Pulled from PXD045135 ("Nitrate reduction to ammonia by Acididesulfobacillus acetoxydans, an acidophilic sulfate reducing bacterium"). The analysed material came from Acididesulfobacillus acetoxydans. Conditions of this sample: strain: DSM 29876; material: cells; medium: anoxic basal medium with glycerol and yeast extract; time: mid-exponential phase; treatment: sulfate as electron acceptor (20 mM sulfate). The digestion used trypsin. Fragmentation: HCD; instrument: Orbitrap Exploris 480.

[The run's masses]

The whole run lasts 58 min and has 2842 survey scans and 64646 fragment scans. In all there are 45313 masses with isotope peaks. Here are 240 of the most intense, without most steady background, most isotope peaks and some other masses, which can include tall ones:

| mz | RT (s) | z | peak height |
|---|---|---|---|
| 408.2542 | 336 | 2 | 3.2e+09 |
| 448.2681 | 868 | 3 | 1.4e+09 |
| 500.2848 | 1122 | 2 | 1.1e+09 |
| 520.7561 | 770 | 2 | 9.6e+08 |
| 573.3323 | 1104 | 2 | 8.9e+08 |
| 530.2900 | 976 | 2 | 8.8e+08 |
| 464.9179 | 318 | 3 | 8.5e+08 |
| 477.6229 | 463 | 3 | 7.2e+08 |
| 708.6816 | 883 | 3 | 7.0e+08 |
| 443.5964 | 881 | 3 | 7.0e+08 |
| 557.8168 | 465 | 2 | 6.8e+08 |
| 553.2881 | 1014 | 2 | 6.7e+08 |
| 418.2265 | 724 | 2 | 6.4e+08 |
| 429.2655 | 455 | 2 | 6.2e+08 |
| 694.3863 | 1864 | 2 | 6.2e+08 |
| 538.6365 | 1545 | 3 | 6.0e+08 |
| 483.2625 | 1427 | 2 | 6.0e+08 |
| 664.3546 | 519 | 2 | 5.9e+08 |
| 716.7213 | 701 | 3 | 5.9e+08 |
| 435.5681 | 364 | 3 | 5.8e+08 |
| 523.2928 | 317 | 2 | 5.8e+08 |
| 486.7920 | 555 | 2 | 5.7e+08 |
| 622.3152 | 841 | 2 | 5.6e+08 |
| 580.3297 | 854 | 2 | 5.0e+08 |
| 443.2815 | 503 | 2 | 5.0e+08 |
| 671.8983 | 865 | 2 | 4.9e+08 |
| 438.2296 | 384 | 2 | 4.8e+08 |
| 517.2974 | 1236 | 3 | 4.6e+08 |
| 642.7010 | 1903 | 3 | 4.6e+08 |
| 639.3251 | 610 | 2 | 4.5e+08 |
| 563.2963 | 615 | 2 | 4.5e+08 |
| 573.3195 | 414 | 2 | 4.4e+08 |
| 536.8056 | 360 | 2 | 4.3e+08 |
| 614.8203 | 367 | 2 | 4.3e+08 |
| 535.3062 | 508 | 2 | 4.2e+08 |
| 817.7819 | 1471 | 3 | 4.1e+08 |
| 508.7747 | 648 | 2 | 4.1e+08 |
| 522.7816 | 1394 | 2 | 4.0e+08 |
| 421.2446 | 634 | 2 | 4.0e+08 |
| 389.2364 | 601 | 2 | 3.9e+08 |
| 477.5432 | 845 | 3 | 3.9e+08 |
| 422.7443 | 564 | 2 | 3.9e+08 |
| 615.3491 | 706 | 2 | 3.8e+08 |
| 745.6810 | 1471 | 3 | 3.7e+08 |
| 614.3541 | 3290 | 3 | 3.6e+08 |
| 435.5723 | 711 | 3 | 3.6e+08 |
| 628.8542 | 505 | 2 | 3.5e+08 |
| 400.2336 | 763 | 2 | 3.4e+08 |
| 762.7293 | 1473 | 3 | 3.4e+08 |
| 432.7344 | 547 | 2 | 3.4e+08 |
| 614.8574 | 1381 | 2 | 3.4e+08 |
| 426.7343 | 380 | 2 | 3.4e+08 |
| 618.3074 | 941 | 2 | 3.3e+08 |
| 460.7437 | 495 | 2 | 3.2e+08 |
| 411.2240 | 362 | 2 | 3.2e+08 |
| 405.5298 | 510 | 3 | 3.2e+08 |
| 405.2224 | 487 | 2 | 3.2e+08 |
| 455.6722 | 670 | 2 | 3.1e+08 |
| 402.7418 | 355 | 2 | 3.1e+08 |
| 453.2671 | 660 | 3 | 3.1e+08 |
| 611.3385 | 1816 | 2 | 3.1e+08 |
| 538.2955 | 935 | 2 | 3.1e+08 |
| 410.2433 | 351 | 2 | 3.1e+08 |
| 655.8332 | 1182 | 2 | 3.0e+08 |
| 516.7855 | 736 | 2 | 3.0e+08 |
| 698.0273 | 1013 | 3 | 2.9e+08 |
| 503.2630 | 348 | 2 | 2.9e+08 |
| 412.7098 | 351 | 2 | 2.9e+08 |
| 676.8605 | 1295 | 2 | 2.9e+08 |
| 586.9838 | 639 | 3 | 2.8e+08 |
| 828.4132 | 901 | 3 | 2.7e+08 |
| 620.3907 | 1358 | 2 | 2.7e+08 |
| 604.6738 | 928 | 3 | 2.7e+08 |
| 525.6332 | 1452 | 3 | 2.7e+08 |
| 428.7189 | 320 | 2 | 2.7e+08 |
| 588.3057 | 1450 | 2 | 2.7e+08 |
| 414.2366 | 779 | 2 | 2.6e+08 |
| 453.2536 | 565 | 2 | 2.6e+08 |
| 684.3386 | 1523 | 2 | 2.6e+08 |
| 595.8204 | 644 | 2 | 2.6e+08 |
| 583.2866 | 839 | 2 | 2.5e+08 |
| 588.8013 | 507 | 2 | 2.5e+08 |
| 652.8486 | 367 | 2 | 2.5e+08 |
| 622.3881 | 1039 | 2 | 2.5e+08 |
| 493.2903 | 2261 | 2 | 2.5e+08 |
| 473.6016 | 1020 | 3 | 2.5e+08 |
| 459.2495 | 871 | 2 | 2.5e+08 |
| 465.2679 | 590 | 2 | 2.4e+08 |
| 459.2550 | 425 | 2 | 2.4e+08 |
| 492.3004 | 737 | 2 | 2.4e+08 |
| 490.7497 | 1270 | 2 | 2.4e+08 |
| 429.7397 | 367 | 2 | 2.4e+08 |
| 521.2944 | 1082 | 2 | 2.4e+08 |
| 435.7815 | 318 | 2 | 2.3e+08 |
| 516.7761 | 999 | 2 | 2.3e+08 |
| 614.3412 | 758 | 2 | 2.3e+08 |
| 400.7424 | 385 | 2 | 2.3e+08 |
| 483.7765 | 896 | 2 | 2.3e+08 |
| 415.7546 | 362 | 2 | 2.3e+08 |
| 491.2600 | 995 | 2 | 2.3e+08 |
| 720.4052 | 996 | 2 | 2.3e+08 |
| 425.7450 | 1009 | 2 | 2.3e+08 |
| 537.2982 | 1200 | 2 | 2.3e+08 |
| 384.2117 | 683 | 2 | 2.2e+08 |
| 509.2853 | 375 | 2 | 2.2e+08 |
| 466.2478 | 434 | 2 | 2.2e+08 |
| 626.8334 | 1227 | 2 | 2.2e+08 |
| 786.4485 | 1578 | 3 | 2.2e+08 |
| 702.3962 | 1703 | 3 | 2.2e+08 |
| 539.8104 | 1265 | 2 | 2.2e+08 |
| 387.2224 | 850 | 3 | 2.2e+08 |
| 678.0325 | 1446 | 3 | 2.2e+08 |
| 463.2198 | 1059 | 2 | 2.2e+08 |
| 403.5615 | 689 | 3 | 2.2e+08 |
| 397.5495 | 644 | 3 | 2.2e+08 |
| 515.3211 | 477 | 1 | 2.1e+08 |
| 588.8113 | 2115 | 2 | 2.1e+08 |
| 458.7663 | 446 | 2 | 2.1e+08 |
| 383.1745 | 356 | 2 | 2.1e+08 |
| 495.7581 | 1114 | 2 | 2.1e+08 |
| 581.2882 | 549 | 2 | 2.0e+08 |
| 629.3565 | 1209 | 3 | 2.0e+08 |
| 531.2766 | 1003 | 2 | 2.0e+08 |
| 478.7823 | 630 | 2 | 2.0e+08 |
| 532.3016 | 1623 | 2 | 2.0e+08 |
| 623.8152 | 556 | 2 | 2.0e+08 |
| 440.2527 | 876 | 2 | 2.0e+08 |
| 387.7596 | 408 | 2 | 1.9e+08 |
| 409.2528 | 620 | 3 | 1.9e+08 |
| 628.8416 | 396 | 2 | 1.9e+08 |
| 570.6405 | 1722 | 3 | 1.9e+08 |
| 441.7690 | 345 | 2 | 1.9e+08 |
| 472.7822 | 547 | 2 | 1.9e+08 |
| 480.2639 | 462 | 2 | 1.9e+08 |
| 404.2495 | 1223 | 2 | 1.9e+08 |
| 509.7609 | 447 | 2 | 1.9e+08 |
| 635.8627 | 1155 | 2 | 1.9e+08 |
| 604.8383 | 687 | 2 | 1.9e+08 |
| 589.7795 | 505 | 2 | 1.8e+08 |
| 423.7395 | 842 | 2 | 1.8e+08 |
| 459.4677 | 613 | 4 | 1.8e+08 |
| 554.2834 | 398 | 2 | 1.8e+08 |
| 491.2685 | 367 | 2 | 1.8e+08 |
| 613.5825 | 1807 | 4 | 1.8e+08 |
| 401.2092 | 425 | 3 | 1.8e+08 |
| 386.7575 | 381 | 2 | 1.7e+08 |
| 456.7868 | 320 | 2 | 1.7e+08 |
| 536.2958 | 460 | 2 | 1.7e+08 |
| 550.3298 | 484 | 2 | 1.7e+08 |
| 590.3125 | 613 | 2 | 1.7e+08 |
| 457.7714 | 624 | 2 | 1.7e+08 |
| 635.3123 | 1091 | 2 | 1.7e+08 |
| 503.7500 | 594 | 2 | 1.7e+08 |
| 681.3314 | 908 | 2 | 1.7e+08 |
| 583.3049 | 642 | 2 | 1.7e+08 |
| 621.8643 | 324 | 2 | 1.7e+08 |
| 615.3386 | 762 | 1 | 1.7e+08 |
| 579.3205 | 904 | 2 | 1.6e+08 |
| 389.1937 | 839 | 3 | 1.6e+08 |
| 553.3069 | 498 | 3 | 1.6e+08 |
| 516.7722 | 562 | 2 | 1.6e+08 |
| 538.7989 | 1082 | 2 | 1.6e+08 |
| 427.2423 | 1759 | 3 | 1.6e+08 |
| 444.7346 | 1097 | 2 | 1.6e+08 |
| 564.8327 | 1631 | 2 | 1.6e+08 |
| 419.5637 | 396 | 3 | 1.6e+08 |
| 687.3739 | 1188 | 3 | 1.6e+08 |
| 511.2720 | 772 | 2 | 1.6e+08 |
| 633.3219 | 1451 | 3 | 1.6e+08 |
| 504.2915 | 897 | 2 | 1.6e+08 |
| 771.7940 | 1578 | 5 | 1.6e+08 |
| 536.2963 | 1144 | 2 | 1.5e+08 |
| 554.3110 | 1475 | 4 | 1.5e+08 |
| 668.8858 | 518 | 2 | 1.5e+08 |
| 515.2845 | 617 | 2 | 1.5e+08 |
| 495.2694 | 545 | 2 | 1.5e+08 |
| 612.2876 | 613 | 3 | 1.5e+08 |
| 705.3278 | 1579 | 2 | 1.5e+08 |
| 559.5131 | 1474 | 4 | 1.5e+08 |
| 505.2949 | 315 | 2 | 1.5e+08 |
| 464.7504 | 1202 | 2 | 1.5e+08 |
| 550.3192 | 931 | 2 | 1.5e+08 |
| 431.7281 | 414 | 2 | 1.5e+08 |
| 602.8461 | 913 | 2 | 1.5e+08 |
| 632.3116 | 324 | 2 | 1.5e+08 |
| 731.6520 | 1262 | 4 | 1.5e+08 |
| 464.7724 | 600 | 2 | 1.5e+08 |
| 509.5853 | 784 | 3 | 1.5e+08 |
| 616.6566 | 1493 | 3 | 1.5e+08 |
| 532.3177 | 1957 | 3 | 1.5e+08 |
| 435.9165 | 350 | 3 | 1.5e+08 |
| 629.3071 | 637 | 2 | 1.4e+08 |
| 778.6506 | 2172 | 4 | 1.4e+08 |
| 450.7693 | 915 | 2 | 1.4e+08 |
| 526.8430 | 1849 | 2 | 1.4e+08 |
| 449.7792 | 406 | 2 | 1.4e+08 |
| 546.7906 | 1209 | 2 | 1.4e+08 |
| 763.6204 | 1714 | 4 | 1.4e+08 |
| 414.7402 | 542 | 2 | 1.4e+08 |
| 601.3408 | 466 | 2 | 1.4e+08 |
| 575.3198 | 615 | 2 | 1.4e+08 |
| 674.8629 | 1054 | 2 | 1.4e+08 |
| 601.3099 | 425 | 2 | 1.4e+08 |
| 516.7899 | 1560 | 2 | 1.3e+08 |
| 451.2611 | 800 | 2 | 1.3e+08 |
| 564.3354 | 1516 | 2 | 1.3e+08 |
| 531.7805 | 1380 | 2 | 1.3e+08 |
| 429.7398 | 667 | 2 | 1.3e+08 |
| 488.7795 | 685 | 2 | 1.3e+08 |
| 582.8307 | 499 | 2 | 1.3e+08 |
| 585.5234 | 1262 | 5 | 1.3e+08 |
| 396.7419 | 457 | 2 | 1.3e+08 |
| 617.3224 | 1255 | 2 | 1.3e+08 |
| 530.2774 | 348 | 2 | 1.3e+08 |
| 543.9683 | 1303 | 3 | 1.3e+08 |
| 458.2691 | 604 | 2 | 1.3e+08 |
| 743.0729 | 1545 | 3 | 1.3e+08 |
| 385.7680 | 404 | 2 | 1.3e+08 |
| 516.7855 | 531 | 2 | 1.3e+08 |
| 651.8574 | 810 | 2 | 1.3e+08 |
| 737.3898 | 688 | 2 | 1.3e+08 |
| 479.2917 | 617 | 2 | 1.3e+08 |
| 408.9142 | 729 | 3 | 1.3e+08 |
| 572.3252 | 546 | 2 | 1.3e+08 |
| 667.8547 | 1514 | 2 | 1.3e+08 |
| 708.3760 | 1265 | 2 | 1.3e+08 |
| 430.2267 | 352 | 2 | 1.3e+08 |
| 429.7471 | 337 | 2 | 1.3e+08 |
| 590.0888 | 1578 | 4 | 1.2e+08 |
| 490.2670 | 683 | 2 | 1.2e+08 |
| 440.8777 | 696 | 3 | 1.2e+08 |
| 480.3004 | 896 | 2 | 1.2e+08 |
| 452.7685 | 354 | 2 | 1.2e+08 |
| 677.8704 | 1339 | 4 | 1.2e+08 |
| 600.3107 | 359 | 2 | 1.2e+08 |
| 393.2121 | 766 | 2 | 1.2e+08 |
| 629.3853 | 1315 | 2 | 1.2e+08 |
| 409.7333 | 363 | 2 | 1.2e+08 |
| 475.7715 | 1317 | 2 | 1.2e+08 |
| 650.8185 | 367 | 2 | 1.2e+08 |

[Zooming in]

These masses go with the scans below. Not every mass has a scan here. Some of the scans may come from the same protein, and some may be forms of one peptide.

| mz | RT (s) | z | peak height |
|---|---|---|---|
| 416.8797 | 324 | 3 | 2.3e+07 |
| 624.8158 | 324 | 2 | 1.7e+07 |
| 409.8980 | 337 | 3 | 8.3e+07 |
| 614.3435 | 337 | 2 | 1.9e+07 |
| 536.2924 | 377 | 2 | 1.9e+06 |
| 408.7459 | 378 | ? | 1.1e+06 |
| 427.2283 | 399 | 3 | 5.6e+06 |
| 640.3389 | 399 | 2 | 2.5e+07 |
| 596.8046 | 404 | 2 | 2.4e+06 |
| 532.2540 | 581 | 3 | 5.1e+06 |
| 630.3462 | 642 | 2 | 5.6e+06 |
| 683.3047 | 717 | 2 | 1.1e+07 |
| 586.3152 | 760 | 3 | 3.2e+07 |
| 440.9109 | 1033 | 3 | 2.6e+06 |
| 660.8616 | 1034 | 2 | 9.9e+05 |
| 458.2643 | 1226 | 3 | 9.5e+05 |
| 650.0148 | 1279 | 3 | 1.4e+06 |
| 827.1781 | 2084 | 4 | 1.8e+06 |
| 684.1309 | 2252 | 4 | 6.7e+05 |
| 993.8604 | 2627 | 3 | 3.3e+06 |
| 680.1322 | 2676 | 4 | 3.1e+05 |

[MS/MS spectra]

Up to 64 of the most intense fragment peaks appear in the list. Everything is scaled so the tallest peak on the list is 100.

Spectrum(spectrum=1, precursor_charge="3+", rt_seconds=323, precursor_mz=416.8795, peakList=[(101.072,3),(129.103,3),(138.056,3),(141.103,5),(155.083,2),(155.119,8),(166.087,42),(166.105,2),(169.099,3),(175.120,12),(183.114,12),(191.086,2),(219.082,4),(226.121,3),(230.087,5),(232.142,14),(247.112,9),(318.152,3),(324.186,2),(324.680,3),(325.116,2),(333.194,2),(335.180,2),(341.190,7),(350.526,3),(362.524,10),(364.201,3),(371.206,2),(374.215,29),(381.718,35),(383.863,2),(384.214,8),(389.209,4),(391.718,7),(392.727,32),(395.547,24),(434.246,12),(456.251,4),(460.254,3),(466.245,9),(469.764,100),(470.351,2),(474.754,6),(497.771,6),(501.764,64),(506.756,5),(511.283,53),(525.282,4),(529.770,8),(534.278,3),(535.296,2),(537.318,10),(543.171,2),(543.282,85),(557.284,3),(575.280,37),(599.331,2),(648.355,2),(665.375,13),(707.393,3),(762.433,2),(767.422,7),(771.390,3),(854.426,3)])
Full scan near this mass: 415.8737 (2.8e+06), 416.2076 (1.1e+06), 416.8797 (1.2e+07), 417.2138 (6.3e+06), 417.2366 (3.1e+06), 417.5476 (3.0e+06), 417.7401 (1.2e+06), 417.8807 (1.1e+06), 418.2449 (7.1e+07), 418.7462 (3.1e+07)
Possible identities:
- VM[+15.9949]AM[+15.9949]PARVEGR [very strong, 99%]
Fragment matches:
ion	m/z
y1	175.120
b2-CH4SO	183.114
y2	232.142
b2	247.112
b3	318.152
y7-NH3++	384.214
y7++	392.727
prec-CH4SO+++	395.547
y8-CH4SO++	434.246
y4	460.254
y8++	466.245
y9-CH4SO++	469.764
y9++	501.764
y10-CH4SO++	543.282
y10++	575.280
y5-NH3	599.331
y7-NH3	767.422

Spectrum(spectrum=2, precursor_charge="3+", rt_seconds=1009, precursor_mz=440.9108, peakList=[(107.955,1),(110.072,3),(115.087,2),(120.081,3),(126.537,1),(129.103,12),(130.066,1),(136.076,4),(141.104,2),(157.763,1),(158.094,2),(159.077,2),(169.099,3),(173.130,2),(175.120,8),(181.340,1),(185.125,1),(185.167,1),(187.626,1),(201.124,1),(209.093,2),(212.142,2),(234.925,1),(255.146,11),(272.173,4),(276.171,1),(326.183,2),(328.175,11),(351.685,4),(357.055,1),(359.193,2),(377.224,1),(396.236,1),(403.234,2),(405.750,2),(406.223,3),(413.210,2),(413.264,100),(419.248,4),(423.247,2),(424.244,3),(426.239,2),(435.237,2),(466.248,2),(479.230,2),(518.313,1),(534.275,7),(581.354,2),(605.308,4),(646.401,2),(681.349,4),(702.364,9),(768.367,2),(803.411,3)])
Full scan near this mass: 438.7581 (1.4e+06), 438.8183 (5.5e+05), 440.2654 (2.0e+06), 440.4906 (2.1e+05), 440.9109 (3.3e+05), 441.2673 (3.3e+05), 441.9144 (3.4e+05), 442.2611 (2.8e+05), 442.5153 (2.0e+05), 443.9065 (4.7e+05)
Possible identities:
- NKFKTPADMLR [very strong, 99%]
Fragment matches:
ion	m/z
F immonium	120.081
y1-NH3	158.094
y1	175.120
y6++	351.685
y3	419.248
prec-NH3+++	435.237
y8++	466.248
b4	518.313
y4	534.275
y5	605.308
y6	702.364
y7	803.411

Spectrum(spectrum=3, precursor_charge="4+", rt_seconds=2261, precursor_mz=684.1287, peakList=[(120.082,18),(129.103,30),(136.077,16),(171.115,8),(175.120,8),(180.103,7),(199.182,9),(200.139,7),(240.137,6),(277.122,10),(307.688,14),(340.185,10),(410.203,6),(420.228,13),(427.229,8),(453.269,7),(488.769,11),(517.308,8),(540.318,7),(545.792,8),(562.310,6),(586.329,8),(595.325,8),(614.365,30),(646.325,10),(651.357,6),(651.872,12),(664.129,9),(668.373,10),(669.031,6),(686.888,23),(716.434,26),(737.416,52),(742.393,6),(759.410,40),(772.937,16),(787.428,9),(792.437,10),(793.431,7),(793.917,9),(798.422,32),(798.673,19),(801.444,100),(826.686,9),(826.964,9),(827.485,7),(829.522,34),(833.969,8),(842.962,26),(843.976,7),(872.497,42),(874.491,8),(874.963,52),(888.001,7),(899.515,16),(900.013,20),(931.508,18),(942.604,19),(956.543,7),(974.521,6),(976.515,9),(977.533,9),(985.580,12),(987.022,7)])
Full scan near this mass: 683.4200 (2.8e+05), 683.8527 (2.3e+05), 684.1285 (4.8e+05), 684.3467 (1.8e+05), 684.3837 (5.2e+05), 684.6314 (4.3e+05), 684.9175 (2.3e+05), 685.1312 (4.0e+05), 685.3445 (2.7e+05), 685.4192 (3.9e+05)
Possible identities:
- KYQPEIILM[+15.9949]GATAIGRDVFPAVATR [very strong, 99%]
Fragment matches:
ion	m/z
F immonium	120.082
Y immonium	136.077
y1	175.120
y6++	307.688
b3	420.228
y5	517.308
y11-NH3++	586.329
b10++	595.325
y6	614.365
b5	646.325
y13++	686.888
y14++	737.416
b6-NH3	742.393
b6	759.410
y15++	772.937
y16-H2O++	792.437
b15-NH3++	793.431
y16++	801.444
y17-CH4SO++	842.962
b7	872.497
y17++	874.963
y18++	931.508
b8	985.580
b18++	987.022
Apparently also in the isolation window: LGANAILGVSLAAAK (2+), giving b2 171.115, b6 540.318, y8 716.434, y9 829.522, y10 942.604

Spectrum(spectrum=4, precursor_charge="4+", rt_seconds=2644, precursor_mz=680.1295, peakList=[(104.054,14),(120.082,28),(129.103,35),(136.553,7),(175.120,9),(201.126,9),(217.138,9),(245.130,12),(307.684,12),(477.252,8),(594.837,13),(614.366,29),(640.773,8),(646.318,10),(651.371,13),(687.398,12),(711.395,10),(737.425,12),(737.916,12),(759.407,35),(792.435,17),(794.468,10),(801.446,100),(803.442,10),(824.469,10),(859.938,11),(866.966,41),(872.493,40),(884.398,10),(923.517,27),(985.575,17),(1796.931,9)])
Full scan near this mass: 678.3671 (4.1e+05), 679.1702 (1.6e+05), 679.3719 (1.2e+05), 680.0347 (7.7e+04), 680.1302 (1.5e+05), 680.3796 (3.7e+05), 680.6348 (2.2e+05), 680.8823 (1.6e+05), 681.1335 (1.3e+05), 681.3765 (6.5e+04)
Compared with scan 3, the neutral mass is about 16.00 Da lighter. Recurring here: that scan's b6, b7, b8, y1, y6, y6++, y14++ and y16++. Shifted by that mass, divided by the ion's charge: that scan's y17++ to 866.966, y18++ to 923.517.
Possible identities:
- KYQPEIILMGATAIGRDVFPAVATR [strong, 90%]
Fragment matches:
ion	m/z
M immonium	104.054
F immonium	120.082
y1	175.120
FP internal	245.130
y6++	307.684
y11++	594.837
y6	614.366
b5	646.318
y12++	651.371
y14++	737.425
b6	759.407
y16-H2O++	792.435
y16++	801.446
y17++	866.966
b7	872.493
y18++	923.517
b8	985.575

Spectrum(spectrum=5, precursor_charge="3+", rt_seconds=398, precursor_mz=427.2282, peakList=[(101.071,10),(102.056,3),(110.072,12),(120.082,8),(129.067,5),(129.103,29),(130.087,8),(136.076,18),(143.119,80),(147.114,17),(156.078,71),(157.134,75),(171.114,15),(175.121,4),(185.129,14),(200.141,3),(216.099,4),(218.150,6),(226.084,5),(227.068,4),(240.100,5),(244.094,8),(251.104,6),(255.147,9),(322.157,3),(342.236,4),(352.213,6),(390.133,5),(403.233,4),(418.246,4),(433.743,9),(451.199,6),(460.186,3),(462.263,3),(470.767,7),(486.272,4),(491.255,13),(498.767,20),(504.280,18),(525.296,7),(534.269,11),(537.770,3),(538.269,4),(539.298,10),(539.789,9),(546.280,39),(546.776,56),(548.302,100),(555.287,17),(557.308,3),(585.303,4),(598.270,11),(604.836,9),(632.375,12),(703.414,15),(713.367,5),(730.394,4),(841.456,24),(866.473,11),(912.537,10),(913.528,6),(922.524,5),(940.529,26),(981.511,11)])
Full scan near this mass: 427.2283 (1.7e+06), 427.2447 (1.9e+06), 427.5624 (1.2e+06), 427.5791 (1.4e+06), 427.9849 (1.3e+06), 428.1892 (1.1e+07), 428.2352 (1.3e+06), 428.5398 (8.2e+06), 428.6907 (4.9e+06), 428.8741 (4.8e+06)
Possible identities:
- AVQDYAKTNAAK [very strong, 99%]
Fragment matches:
ion	m/z
Q immonium	101.071
y1-H2O	129.103
y1-NH3	130.087
Y immonium	136.076
a2	143.119
y1	147.114
b2	171.114
y2-H2O	200.141
y2	218.150
y7++	352.213
y4	403.233
y8++	433.743
y5-H2O	486.272
y9++	491.255
y5	504.280
y10-H2O++	546.280
y10-NH3++	546.776
y10++	555.287
y6	632.375
y7	703.414
y8	866.473
y9	981.511

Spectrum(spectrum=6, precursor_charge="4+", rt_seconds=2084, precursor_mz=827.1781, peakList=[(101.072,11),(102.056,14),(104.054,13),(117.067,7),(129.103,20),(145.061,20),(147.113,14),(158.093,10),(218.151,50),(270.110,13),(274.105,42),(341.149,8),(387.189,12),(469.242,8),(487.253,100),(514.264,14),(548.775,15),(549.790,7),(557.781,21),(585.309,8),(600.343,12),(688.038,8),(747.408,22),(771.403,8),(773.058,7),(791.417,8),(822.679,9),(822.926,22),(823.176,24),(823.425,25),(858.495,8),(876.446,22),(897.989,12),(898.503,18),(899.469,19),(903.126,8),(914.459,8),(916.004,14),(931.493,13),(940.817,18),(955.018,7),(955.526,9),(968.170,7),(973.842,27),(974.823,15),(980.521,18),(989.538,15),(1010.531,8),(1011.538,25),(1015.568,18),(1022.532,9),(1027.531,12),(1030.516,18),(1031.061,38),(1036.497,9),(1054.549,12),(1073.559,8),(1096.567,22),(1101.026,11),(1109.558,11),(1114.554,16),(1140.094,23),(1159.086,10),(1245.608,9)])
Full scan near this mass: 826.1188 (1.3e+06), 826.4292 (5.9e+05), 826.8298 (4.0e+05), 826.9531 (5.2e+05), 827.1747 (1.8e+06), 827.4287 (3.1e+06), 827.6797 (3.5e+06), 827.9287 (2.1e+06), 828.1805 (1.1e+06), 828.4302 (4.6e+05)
Possible identities:
- SGEIVREQQSMTEDEIRTKVLEFIPGDAK [very strong, 99%]
Fragment matches:
ion	m/z
Q immonium	101.072
E immonium	102.056
M immonium	104.054
a2	117.067
y1-H2O	129.103
b2	145.061
y1	147.113
y2	218.151
PGD internal	270.110
b3	274.105
PGDA internal	341.149
b4	387.189
y5-H2O	469.242
y5	487.253
b9++	514.264
b10-H2O++	548.775
b10++	557.781
y6	600.343
y7	747.408
b7	771.403
b20+++	773.058
prec-H2O++++	822.679
prec-NH3++++	822.926
prec-NH3++++ iso1	823.176
prec-NH3++++ iso2	823.425
y15++	858.495
y8	876.446
b8	899.469
y16++	916.004
y24+++	940.817
y25+++	973.842
y17++	980.521
y9	989.538
y26+++	1011.538
y18-NH3++	1022.532
b9	1027.531
y18++	1031.061
b18-H2O++	1036.497
y27+++	1054.549
y28+++	1073.559
y19++	1096.567
b19-NH3++	1101.026
b19++	1109.558
b10	1114.554
y20++	1140.094
b20++	1159.086
b11	1245.608

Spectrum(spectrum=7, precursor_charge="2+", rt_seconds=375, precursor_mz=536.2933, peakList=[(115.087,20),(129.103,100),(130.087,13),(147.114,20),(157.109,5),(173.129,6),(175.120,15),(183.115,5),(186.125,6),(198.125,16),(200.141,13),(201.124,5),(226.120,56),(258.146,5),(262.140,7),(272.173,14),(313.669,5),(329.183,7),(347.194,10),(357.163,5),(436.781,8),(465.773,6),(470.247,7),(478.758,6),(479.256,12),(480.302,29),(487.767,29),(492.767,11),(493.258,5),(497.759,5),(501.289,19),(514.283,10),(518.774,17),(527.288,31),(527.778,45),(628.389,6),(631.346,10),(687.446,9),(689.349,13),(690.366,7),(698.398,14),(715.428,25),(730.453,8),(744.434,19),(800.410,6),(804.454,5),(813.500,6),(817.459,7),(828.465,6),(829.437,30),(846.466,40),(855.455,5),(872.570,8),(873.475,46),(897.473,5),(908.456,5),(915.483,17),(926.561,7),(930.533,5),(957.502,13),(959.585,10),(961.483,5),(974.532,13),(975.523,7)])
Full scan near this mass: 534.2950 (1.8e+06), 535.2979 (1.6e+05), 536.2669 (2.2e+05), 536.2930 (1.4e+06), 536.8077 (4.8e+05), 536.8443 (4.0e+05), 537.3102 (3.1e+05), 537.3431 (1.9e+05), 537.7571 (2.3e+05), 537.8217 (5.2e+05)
Possible identities:
- PQMSTVRPR [very strong, 99%]
Fragment matches:
ion	m/z
y1-H2O	157.109
TV-CO internal	173.129
y1	175.120
TV-H2O internal	183.115
a2	198.125
TV internal	201.124
b2	226.120
y2	272.173
b3	357.163
y8-H2O++	478.758
y8-NH3++	479.256
y8++	487.767
prec-H2O++	527.288
prec-NH3++	527.778
y5	628.389
y6-NH3	698.398
y6	715.428
b7	800.410
y7-H2O	828.465
y7-NH3	829.437
y7	846.466
b8	897.473
y8-NH3	957.502
y8	974.532

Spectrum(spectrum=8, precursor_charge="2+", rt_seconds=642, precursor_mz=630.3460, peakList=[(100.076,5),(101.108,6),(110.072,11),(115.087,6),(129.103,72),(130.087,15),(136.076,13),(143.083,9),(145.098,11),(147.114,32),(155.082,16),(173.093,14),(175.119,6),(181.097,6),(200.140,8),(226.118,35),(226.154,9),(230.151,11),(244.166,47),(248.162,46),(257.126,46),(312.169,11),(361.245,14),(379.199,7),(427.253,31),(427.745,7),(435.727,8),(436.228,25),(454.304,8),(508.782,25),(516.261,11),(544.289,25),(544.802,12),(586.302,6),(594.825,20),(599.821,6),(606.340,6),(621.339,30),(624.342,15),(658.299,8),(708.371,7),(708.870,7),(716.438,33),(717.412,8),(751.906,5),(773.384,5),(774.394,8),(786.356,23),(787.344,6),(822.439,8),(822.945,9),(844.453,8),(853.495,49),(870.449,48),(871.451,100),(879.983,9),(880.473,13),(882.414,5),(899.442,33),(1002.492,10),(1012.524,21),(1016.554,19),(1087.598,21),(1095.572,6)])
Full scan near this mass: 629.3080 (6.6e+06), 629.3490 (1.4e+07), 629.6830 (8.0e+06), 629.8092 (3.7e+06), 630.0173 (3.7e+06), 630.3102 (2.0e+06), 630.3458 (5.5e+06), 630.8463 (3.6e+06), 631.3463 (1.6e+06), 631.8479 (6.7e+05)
Possible identities:
- ATAYHNQLLTK [very strong, 99%]
Fragment matches:
ion	m/z
K immonium	101.108
H immonium	110.072
y1-H2O	129.103
y1-NH3	130.087
Y immonium	136.076
a2	145.098
y1	147.114
b2-H2O	155.082
b2	173.093
b3-H2O	226.118
y2-H2O	230.151
y2	248.162
y3	361.245
y7++	427.253
y8++	508.782
y10++	594.825
prec-H2O++	621.339
b6	658.299
y6	716.438
b7	786.356
y7	853.495
a8	871.451
b8-NH3	882.414
b8	899.442
b9	1012.524
y8	1016.554
y9	1087.598
b10-H2O	1095.572

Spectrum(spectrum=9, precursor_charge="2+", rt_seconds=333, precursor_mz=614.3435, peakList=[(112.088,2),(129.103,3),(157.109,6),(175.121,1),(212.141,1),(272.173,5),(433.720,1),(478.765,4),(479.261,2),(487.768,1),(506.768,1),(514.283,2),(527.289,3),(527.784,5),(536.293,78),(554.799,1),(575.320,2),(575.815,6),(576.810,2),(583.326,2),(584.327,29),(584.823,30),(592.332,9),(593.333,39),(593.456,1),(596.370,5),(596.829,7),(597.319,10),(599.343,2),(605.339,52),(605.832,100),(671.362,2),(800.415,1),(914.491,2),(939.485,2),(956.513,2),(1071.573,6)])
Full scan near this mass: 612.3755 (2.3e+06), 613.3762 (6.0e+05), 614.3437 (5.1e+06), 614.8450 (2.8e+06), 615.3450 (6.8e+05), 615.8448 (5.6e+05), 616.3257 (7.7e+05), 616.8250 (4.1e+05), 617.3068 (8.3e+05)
Compared with scan 7, this peptide measures about 156.10 Da heavier. Shared peaks include that scan's y1, y2 and y8++. Shifted by that mass: scan 7's b7 to 956.513 (b8 here).
Possible identities:
- RPQMSTVRPR [very strong, 99%]
Fragment matches:
ion	m/z
R-NH3 immonium	112.088
y1-H2O	157.109
y1	175.121
y2	272.173
b8++	478.765
y8-NH3++	479.261
y8++	487.768
b9++	527.289
y9-NH3++	527.784
y9++	536.293
prec-H2O++	605.339
prec-NH3++	605.832
b7	800.415
b8-NH3	939.485
b8	956.513
y9	1071.573

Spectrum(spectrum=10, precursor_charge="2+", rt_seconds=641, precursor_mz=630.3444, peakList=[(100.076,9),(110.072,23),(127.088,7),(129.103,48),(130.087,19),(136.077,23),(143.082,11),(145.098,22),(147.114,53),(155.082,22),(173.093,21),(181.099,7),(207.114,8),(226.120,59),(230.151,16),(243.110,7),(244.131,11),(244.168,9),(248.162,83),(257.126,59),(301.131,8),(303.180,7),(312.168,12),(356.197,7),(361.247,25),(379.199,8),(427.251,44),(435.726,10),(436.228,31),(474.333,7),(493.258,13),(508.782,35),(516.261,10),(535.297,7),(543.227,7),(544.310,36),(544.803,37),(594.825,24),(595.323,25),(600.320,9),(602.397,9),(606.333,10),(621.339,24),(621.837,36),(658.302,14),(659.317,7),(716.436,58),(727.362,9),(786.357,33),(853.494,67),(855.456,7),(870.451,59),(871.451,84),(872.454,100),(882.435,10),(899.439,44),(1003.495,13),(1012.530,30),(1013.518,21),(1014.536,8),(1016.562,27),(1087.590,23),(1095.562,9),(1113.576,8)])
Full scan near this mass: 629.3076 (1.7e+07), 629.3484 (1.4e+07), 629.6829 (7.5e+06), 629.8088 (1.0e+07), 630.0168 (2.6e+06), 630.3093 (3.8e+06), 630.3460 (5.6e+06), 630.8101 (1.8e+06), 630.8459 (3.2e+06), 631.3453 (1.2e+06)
Same precursor as scan 8 and at about the same time. Shared peaks include that scan's y3, y6, y7, y7++, y8, y8++, y9 and y10++.
Possible identities:
- ATAYHNQLLTK [very strong, 99%]
Fragment matches:
ion	m/z
H immonium	110.072
y1-H2O	129.103
y1-NH3	130.087
Y immonium	136.077
a2	145.098
y1	147.114
b2-H2O	155.082
b2	173.093
b3-H2O	226.120
y2-H2O	230.151
NQ internal	243.110
b3	244.131
y2	248.162
YH internal	301.131
NQL internal	356.197
y3	361.247
y7++	427.251
y4	474.333
HNQL internal	493.258
y8++	508.782
y9-H2O++	535.297
y10++	594.825
y10++ iso1	595.323
y5	602.397
prec-H2O++	621.339
prec-NH3++	621.837
b6	658.302
y6	716.436
b7	786.357
y7	853.494
a8	871.451
b8	899.439
b9	1012.530
y8	1016.562
y9	1087.590
b10-H2O	1095.562
b10	1113.576

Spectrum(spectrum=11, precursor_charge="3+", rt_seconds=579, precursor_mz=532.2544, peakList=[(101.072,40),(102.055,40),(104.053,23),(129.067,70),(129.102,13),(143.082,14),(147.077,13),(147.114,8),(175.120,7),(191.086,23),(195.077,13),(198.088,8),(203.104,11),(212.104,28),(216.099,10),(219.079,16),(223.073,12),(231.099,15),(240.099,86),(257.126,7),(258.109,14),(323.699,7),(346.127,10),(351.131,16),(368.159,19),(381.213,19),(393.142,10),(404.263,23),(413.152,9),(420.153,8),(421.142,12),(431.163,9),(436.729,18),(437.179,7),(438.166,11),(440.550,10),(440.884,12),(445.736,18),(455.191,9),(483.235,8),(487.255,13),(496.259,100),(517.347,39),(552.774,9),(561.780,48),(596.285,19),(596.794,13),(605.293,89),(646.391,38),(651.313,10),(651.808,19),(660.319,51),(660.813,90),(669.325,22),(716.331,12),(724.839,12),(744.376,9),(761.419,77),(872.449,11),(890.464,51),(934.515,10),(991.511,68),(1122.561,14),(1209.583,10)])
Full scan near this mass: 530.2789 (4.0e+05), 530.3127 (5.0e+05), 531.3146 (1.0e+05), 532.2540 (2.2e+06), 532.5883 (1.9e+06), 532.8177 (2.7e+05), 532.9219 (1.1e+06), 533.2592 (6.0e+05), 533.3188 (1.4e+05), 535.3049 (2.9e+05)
Possible identities:
- EQQSMTEDEIRTK [very strong, 99%]
Fragment matches:
ion	m/z
Q immonium	101.072
a1	102.055
M immonium	104.053
y1-H2O	129.102
y1	147.114
SM-CO internal	191.086
QS-H2O internal	198.088
TE-CO internal	203.104
QS internal	216.099
SM internal	219.079
TE internal	231.099
b2-H2O	240.099
QQ internal	257.126
b2	258.109
y5++	323.699
TED internal	346.127
b3-H2O	368.159
y6++	381.213
y3	404.263
y7-H2O++	436.729
y7++	445.736
b4-H2O	455.191
y8-H2O++	487.255
y8++	496.259
y4	517.347
y9-H2O++	552.774
y9++	561.780
y10-H2O++	596.285
y10++	605.293
y5	646.391
y11-H2O++	660.319
y11-NH3++	660.813
y11++	669.325
y12-NH3++	724.839
y6	761.419
y7-H2O	872.449
y7	890.464
y8	991.511
y9	1122.561
y10	1209.583

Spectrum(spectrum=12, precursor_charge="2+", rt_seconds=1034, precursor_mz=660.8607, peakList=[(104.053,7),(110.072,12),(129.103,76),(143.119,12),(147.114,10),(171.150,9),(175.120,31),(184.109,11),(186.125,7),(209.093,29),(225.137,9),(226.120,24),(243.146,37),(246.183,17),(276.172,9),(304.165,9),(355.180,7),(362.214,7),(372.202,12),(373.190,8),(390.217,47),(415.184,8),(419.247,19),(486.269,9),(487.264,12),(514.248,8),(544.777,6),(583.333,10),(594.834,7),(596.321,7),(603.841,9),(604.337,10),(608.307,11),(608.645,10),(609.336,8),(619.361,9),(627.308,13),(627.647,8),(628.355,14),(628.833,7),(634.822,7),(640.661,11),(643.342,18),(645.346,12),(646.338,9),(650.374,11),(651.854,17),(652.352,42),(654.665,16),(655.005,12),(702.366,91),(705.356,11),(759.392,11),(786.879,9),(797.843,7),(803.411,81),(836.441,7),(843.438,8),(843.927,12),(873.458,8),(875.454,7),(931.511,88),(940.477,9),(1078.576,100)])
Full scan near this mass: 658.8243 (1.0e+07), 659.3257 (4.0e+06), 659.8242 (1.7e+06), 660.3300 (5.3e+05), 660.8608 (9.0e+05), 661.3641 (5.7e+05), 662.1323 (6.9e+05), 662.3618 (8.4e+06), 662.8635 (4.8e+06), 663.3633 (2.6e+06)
Same neutral mass as scan 2, at another charge and at about the same time. The peaks in common include scan 2's y1, y3, y6 and y7.
Possible identities:
- NKFKTPADMLR [very strong, 99%]
Fragment matches:
ion	m/z
M immonium	104.053
y1	175.120
b2-H2O	225.137
b2-NH3	226.120
b2	243.146
KF internal	276.172
b3-H2O	372.202
b3-NH3	373.190
b3	390.217
y3	419.247
y10-H2O++	594.834
y10++	603.841
y10++ iso1	604.337
b5	619.361
prec-H2O++	651.854
prec-NH3++	652.352
y6	702.366
y7	803.411
y8	931.511
y9	1078.576

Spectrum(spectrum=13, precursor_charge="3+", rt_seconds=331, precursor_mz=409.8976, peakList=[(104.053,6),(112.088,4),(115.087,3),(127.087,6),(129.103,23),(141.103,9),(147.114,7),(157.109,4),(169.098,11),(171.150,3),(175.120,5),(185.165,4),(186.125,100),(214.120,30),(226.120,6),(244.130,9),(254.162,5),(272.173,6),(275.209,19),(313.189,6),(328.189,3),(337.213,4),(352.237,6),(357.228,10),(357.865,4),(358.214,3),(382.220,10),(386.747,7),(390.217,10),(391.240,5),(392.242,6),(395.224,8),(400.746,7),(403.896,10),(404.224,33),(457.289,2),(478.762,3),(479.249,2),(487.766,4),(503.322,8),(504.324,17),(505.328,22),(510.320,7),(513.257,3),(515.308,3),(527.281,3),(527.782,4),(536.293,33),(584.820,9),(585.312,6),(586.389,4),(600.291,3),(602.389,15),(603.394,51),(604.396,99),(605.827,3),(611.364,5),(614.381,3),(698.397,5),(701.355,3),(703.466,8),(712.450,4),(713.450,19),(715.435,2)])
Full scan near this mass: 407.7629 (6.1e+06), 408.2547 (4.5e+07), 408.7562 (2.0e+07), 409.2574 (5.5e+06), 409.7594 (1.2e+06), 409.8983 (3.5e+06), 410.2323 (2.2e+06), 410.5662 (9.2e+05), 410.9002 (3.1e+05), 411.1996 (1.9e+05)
Same neutral mass as scan 9, in a different charge state and at about the same time. Shared peaks include that scan's b8++, b9++, y1, y2, y8++ and y9++.
Possible identities:
- RPQMSTVRPR [very strong, 99%]
Fragment matches:
ion	m/z
M immonium	104.053
R-NH3 immonium	112.088
y1-H2O	157.109
y1	175.120
b2	254.162
y2	272.173
TVR internal	357.228
y9+++	357.865
y6++	358.214
b3	382.220
prec-H2O+++	403.896
prec-NH3+++	404.224
b8++	478.762
y8-NH3++	479.249
y8++	487.766
y4-NH3	510.320
b4	513.257
b9++	527.281
y9-NH3++	527.782
y9++	536.293
b5	600.291
y5-NH3	611.364
y6-NH3	698.397
y6	715.435

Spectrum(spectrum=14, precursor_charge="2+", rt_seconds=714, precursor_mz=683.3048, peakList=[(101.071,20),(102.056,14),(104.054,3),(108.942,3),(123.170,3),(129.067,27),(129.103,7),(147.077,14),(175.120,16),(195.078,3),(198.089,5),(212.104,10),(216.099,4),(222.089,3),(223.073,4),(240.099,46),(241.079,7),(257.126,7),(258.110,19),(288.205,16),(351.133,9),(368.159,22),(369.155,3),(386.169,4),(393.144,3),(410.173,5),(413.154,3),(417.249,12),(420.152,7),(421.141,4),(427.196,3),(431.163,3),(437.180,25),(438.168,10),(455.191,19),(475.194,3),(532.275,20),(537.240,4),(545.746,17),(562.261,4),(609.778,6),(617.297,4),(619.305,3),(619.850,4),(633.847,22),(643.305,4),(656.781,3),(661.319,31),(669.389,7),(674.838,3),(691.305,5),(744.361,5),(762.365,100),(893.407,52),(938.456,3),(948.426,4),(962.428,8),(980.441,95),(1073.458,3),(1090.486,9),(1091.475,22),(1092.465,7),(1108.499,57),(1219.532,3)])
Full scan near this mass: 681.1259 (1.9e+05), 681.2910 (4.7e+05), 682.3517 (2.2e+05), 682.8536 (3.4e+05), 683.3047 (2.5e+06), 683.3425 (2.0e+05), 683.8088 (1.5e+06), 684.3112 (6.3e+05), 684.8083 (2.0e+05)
Compared with scan 11, the neutral mass is about 229.15 Da lighter. Recurring here: that scan's b2. Shifted by that mass: scan 11's y3 to 175.120 (y1 here), y4 to 288.205 (y2 here), y5 to 417.249 (y3 here), y6 to 532.275 (y4 here), y7 to 661.319 (y5 here).
Possible identities:
- EQQSMTEDEIR [very strong, 99%]
Fragment matches:
ion	m/z
Q immonium	101.071
a1	102.056
M immonium	104.054
y1	175.120
QS-H2O internal	198.089
QS internal	216.099
b2-H2O	240.099
QQ internal	257.126
b2	258.110
y2	288.205
b3-H2O	368.159
b3	386.169
y3	417.249
b4-H2O	455.191
y4	532.275
y9-H2O++	545.746
y10-H2O++	609.778
y5-H2O	643.305
y5	661.319
y6-H2O	744.361
y6	762.365
y7	893.407
y8-H2O	962.428
y8	980.441
y9-H2O	1090.486
y9-NH3	1091.475
y9	1108.499
y10-NH3	1219.532

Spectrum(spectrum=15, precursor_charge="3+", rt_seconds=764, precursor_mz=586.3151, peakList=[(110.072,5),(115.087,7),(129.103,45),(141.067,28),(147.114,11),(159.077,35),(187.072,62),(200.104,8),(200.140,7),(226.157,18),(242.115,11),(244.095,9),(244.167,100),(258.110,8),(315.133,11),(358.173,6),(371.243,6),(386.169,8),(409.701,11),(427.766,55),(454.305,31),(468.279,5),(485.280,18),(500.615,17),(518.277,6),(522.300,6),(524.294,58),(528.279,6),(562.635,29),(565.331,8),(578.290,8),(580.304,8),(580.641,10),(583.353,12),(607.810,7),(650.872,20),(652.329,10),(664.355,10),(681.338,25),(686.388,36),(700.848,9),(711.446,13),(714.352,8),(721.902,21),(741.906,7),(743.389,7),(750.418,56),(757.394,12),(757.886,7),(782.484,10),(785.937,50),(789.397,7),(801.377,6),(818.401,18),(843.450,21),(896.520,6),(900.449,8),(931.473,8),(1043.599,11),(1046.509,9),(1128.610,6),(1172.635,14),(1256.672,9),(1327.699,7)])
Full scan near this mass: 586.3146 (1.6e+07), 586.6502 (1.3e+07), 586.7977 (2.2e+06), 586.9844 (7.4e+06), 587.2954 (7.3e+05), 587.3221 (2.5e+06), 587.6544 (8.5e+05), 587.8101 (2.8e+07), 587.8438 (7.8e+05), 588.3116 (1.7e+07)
Possible identities:
- ADAGAAKEFNAKEPLPK [very strong, 99%]
Fragment matches:
ion	m/z
y1-H2O	129.103
y1	147.114
a2	159.077
b2	187.072
AGA internal	200.104
AK internal	200.140
y2-H2O	226.157
DAG internal	244.095
y2	244.167
b3	258.110
b4	315.133
a5	358.173
b5	386.169
y4	454.305
y14+++	500.615
y9++	522.300
y15+++	524.294
y16+++	562.635
y5-H2O	565.331
prec-H2O+++	580.304
prec-NH3+++	580.641
y5	583.353
y11++	650.872
b13++	652.329
y12++	686.388
b14++	700.848
y6	711.446
b8	714.352
y13++	721.902
y14-NH3++	741.906
y14++	750.418
b15++	757.394
y7	782.484
y15++	785.937
y16++	843.450
y8	896.520
y9	1043.599
b11	1046.509
y10	1172.635

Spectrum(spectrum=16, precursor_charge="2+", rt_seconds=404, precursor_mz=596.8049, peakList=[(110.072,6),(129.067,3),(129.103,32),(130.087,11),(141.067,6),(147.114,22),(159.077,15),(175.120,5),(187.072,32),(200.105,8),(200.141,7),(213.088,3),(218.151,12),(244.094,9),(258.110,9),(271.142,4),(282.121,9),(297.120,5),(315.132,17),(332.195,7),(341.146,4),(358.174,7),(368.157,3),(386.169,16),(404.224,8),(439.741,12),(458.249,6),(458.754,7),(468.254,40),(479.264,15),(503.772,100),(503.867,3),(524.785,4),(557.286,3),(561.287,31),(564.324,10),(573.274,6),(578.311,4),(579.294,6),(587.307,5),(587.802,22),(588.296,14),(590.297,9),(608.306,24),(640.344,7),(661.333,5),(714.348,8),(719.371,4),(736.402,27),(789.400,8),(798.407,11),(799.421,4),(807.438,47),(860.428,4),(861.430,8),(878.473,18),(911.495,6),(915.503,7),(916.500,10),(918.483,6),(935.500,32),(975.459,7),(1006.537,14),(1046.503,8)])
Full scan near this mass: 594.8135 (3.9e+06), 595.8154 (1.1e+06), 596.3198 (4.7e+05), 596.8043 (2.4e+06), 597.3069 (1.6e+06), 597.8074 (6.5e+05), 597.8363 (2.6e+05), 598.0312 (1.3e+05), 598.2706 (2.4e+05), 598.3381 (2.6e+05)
Relative to scan 15, this peptide measures about 564.33 Da lighter. The peaks in common include scan 15's b2, b3, b4, b5, b8, b11 and y1. Moved by the same mass, divided by the ion's charge: scan 15's y7 to 218.151 (y2 here), y8 to 332.195 (y3 here), y9 to 479.264 (y4 here), y10 to 608.306 (y5 here), y12++ to 404.224 (y7++ here).
Possible identities:
- ADAGAAKEFNAK [very strong, 99%]
Fragment matches:
ion	m/z
AG internal	129.067
y1-H2O	129.103
y1-NH3	130.087
y1	147.114
a2	159.077
b2	187.072
AGA internal	200.105
y2-H2O	200.141
y2	218.151
DAG internal	244.094
b3	258.110
AGAA internal	271.142
b4-H2O	297.120
b4	315.132
y3	332.195
a5	358.174
b5-H2O	368.157
b5	386.169
y7++	404.224
y8++	439.741
y9++	468.254
y4	479.264
y10++	503.772
y11++	561.287
prec-H2O++	587.802
prec-NH3++	588.296
y5-H2O	590.297
y5	608.306
b8	714.348
y6-NH3	719.371
y6	736.402
y7	807.438
y8	878.473
y9	935.500
b10	975.459
y10	1006.537
b11	1046.503

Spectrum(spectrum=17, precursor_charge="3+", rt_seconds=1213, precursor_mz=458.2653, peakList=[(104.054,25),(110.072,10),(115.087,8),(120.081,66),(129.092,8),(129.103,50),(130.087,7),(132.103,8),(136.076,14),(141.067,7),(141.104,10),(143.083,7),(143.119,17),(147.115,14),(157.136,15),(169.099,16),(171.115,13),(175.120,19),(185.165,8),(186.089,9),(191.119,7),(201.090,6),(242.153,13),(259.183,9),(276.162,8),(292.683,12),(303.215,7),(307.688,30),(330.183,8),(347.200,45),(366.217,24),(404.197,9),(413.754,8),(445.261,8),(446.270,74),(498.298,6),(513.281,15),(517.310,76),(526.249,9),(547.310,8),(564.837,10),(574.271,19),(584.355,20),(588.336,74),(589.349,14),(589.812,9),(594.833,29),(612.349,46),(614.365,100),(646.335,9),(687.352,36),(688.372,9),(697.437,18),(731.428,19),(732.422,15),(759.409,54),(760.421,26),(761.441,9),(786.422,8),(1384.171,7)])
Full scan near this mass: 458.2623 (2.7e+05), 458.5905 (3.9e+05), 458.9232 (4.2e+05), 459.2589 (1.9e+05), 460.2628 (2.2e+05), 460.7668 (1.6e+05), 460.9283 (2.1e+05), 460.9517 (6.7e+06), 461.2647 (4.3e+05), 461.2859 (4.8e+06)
Relative to scan 4, the neutral mass is about 1344.71 Da lighter. The peaks in common include scan 4's y1, y6, y6++ and y11++.
Possible identities:
- AIGRDVFPAVATR [very strong, 99%]
Fragment matches:
ion	m/z
F immonium	120.081
PA-CO internal	141.104
IG-CO internal	143.119
a2	157.136
PA internal	169.099
IG internal	171.115
y1	175.120
b4-NH3++	191.119
b3	242.153
y2	276.162
y6++	307.688
y3-NH3	330.183
y3	347.200
y4	446.270
b5	513.281
y5	517.310
a6	584.355
y11++	594.833
b6	612.349
y6	614.365
a7	731.428
b7	759.409
y7	761.441

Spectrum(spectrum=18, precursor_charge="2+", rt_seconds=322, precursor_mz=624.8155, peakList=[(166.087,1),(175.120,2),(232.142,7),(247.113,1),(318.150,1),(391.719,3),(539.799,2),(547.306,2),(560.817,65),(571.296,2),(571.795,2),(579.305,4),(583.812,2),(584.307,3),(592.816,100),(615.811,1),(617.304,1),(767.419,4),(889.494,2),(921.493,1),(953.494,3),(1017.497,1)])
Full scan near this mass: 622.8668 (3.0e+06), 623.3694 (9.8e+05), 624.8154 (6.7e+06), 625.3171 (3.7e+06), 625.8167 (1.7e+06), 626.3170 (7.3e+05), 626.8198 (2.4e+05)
Same neutral mass as scan 1, at another charge and at about the same time. The peaks in common include scan 1's b2, b3, y1 and y2.
Possible identities:
- VM[+15.9949]AM[+15.9949]PARVEGR [strong, 90%]
Fragment matches:
ion	m/z
y1	175.120
y2	232.142
b2	247.113
b3	318.150
prec-CH4SO++	592.816
prec-H2O++	615.811
y7-NH3	767.419
b9-CH4SO	953.494
b9	1017.497

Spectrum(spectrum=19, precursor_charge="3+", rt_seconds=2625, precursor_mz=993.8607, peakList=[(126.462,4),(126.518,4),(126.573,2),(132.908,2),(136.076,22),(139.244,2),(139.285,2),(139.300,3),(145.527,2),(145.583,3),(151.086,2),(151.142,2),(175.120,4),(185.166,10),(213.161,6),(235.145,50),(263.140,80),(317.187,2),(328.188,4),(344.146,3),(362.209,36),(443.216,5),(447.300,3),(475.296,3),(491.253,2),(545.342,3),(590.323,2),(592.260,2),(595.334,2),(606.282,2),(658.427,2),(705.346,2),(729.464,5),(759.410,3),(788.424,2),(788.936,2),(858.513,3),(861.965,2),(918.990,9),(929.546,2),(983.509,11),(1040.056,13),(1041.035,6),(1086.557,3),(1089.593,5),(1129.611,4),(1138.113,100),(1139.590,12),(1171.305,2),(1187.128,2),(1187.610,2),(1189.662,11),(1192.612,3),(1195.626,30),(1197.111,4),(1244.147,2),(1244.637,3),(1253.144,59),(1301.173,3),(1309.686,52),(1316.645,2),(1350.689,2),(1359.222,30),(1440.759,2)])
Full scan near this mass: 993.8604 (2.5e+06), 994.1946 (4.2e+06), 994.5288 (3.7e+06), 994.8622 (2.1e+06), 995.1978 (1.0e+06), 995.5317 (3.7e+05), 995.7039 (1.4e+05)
Possible identities:
- VYVIDDPVLENFRTEPYAEAITGLVR [very strong, 99%]
Fragment matches:
ion	m/z
Y immonium	136.076
y1	175.120
VI-CO internal	185.166
VI internal	213.161
a2	235.145
b2	263.140
VID internal	328.188
IDD internal	344.146
b3	362.209
VIDD internal	443.216
a4	447.300
b4	475.296
YVID internal	491.253
y5	545.342
b5	590.323
y11++	595.334
y6	658.427
b6	705.346
y7	729.464
y14++	788.424
y8	858.513
y15++	861.965
y16++	918.990
y9	929.546
y17++	983.509
y18++	1040.056
y19++	1089.593
y20-NH3++	1129.611
y20++	1138.113
y21-NH3++	1187.128
y11	1189.662
y21++	1195.626
y22-H2O++	1244.147
y22-NH3++	1244.637
y22++	1253.144
y23-NH3++	1301.173
y23++	1309.686
y24-NH3++	1350.689
y24++	1359.222
y25++	1440.759

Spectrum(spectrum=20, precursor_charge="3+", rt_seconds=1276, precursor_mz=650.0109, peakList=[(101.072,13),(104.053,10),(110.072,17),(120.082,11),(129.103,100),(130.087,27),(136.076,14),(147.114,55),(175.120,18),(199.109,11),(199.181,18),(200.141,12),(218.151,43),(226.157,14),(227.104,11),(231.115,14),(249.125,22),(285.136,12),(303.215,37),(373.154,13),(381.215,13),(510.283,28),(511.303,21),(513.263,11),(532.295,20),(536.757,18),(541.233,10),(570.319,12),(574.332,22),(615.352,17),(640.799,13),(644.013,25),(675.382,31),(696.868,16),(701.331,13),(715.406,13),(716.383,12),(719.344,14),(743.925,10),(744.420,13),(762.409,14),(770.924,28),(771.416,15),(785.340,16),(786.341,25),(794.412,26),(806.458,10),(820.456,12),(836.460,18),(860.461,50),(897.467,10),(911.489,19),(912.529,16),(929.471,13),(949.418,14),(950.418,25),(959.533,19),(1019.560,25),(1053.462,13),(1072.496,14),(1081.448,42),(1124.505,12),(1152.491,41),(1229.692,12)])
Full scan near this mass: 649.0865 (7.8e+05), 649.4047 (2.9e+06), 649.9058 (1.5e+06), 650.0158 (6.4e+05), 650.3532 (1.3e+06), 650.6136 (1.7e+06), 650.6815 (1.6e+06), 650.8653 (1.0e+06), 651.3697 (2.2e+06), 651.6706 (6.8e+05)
Possible identities:
- EFNAKEPLPKAVQDYAK [very strong, 99%]
Fragment matches:
ion	m/z
Q immonium	101.072
F immonium	120.082
y1-H2O	129.103
y1-NH3	130.087
Y immonium	136.076
y1	147.114
y2-H2O	200.141
y2	218.151
a2	249.125
b3-H2O	373.154
y3	381.215
y9++	510.283
y11++	615.352
prec-H2O+++	644.013
b6-H2O	701.331
b6	719.344
y13++	743.925
y13++ iso1	744.420
y14-NH3++	770.924
y7	794.412
y15++	836.460
b8	929.471
y9	1019.560
y11	1229.692
Apparently also in the isolation window: LLFHPQTGKLYGGQVVGQTGVDKR (4+), giving y1 175.120, y2 303.215, b4 511.303, y5 574.332, y6 675.382, y8 860.461, y9 959.533

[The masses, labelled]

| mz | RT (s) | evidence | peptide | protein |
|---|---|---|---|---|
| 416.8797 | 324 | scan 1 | VM[+15.9949]AM[+15.9949]PARVEGR | Electron transfer flavoprotein subunit alpha (A0A8S0WGG4) |
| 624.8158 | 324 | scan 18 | VM[+15.9949]AM[+15.9949]PARVEGR | Electron transfer flavoprotein subunit alpha (A0A8S0WGG4) |
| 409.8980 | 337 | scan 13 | RPQMSTVRPR | Electron transfer flavoprotein subunit alpha (A0A8S0WGG4) |
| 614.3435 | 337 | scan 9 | RPQMSTVRPR | Electron transfer flavoprotein subunit alpha (A0A8S0WGG4) |
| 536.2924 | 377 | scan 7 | PQMSTVRPR | Electron transfer flavoprotein subunit alpha (A0A8S0WGG4) |
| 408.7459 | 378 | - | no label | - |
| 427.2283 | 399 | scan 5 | AVQDYAKTNAAK | Electron transfer flavoprotein subunit alpha (A0A8S0WGG4) |
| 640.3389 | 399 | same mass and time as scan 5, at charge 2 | AVQDYAKTNAAK | Electron transfer flavoprotein subunit alpha (A0A8S0WGG4) |
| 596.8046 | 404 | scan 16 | ADAGAAKEFNAK | Electron transfer flavoprotein subunit alpha (A0A8S0WGG4) |
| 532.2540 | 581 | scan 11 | EQQSMTEDEIRTK | Electron transfer flavoprotein subunit alpha (A0A8S0WGG4) |
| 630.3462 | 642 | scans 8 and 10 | ATAYHNQLLTK | 2-oxoglutarate synthase subunit KorB (A0A8S0W836) |
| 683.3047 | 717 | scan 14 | EQQSMTEDEIR | Electron transfer flavoprotein subunit alpha (A0A8S0WGG4) |
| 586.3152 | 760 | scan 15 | ADAGAAKEFNAKEPLPK | Electron transfer flavoprotein subunit alpha (A0A8S0WGG4) |
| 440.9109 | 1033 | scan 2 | NKFKTPADMLR | 2-oxoglutarate synthase subunit KorB (A0A8S0W836) |
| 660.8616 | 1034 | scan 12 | NKFKTPADMLR | 2-oxoglutarate synthase subunit KorB (A0A8S0W836) |
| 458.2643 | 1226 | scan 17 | AIGRDVFPAVATR | Electron transfer flavoprotein subunit alpha (A0A8S0WGG4) |
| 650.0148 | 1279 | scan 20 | EFNAKEPLPKAVQDYAK | Electron transfer flavoprotein subunit alpha (A0A8S0WGG4) |
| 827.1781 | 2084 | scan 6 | SGEIVREQQSMTEDEIRTKVLEFIPGDAK | Electron transfer flavoprotein subunit alpha (A0A8S0WGG4) |
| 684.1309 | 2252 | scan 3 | KYQPEIILM[+15.9949]GATAIGRDVFPAVATR | Electron transfer flavoprotein subunit alpha (A0A8S0WGG4) |
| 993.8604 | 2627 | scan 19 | VYVIDDPVLENFRTEPYAEAITGLVR | Electron transfer flavoprotein subunit alpha (A0A8S0WGG4) |
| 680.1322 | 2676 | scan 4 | KYQPEIILMGATAIGRDVFPAVATR | Electron transfer flavoprotein subunit alpha (A0A8S0WGG4) |

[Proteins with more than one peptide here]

- Scans 1, 3, 4, 5, 6, 7, 9, 11, 13, 14, 15, 16, 17, 18, 19 and 20: 13 peptides of Electron transfer flavoprotein subunit alpha (DEACI_2542, A0A8S0WGG4). These scans cover residues 68-96, 166-216 and 258-307 of its 439 residues.
- Scans 2, 8, 10 and 12: 2 peptides of 2-oxoglutarate synthase subunit KorB (DEACI_2106, A0A8S0W836). These scans cover residues 172-182 and 210-220 of its 268 residues.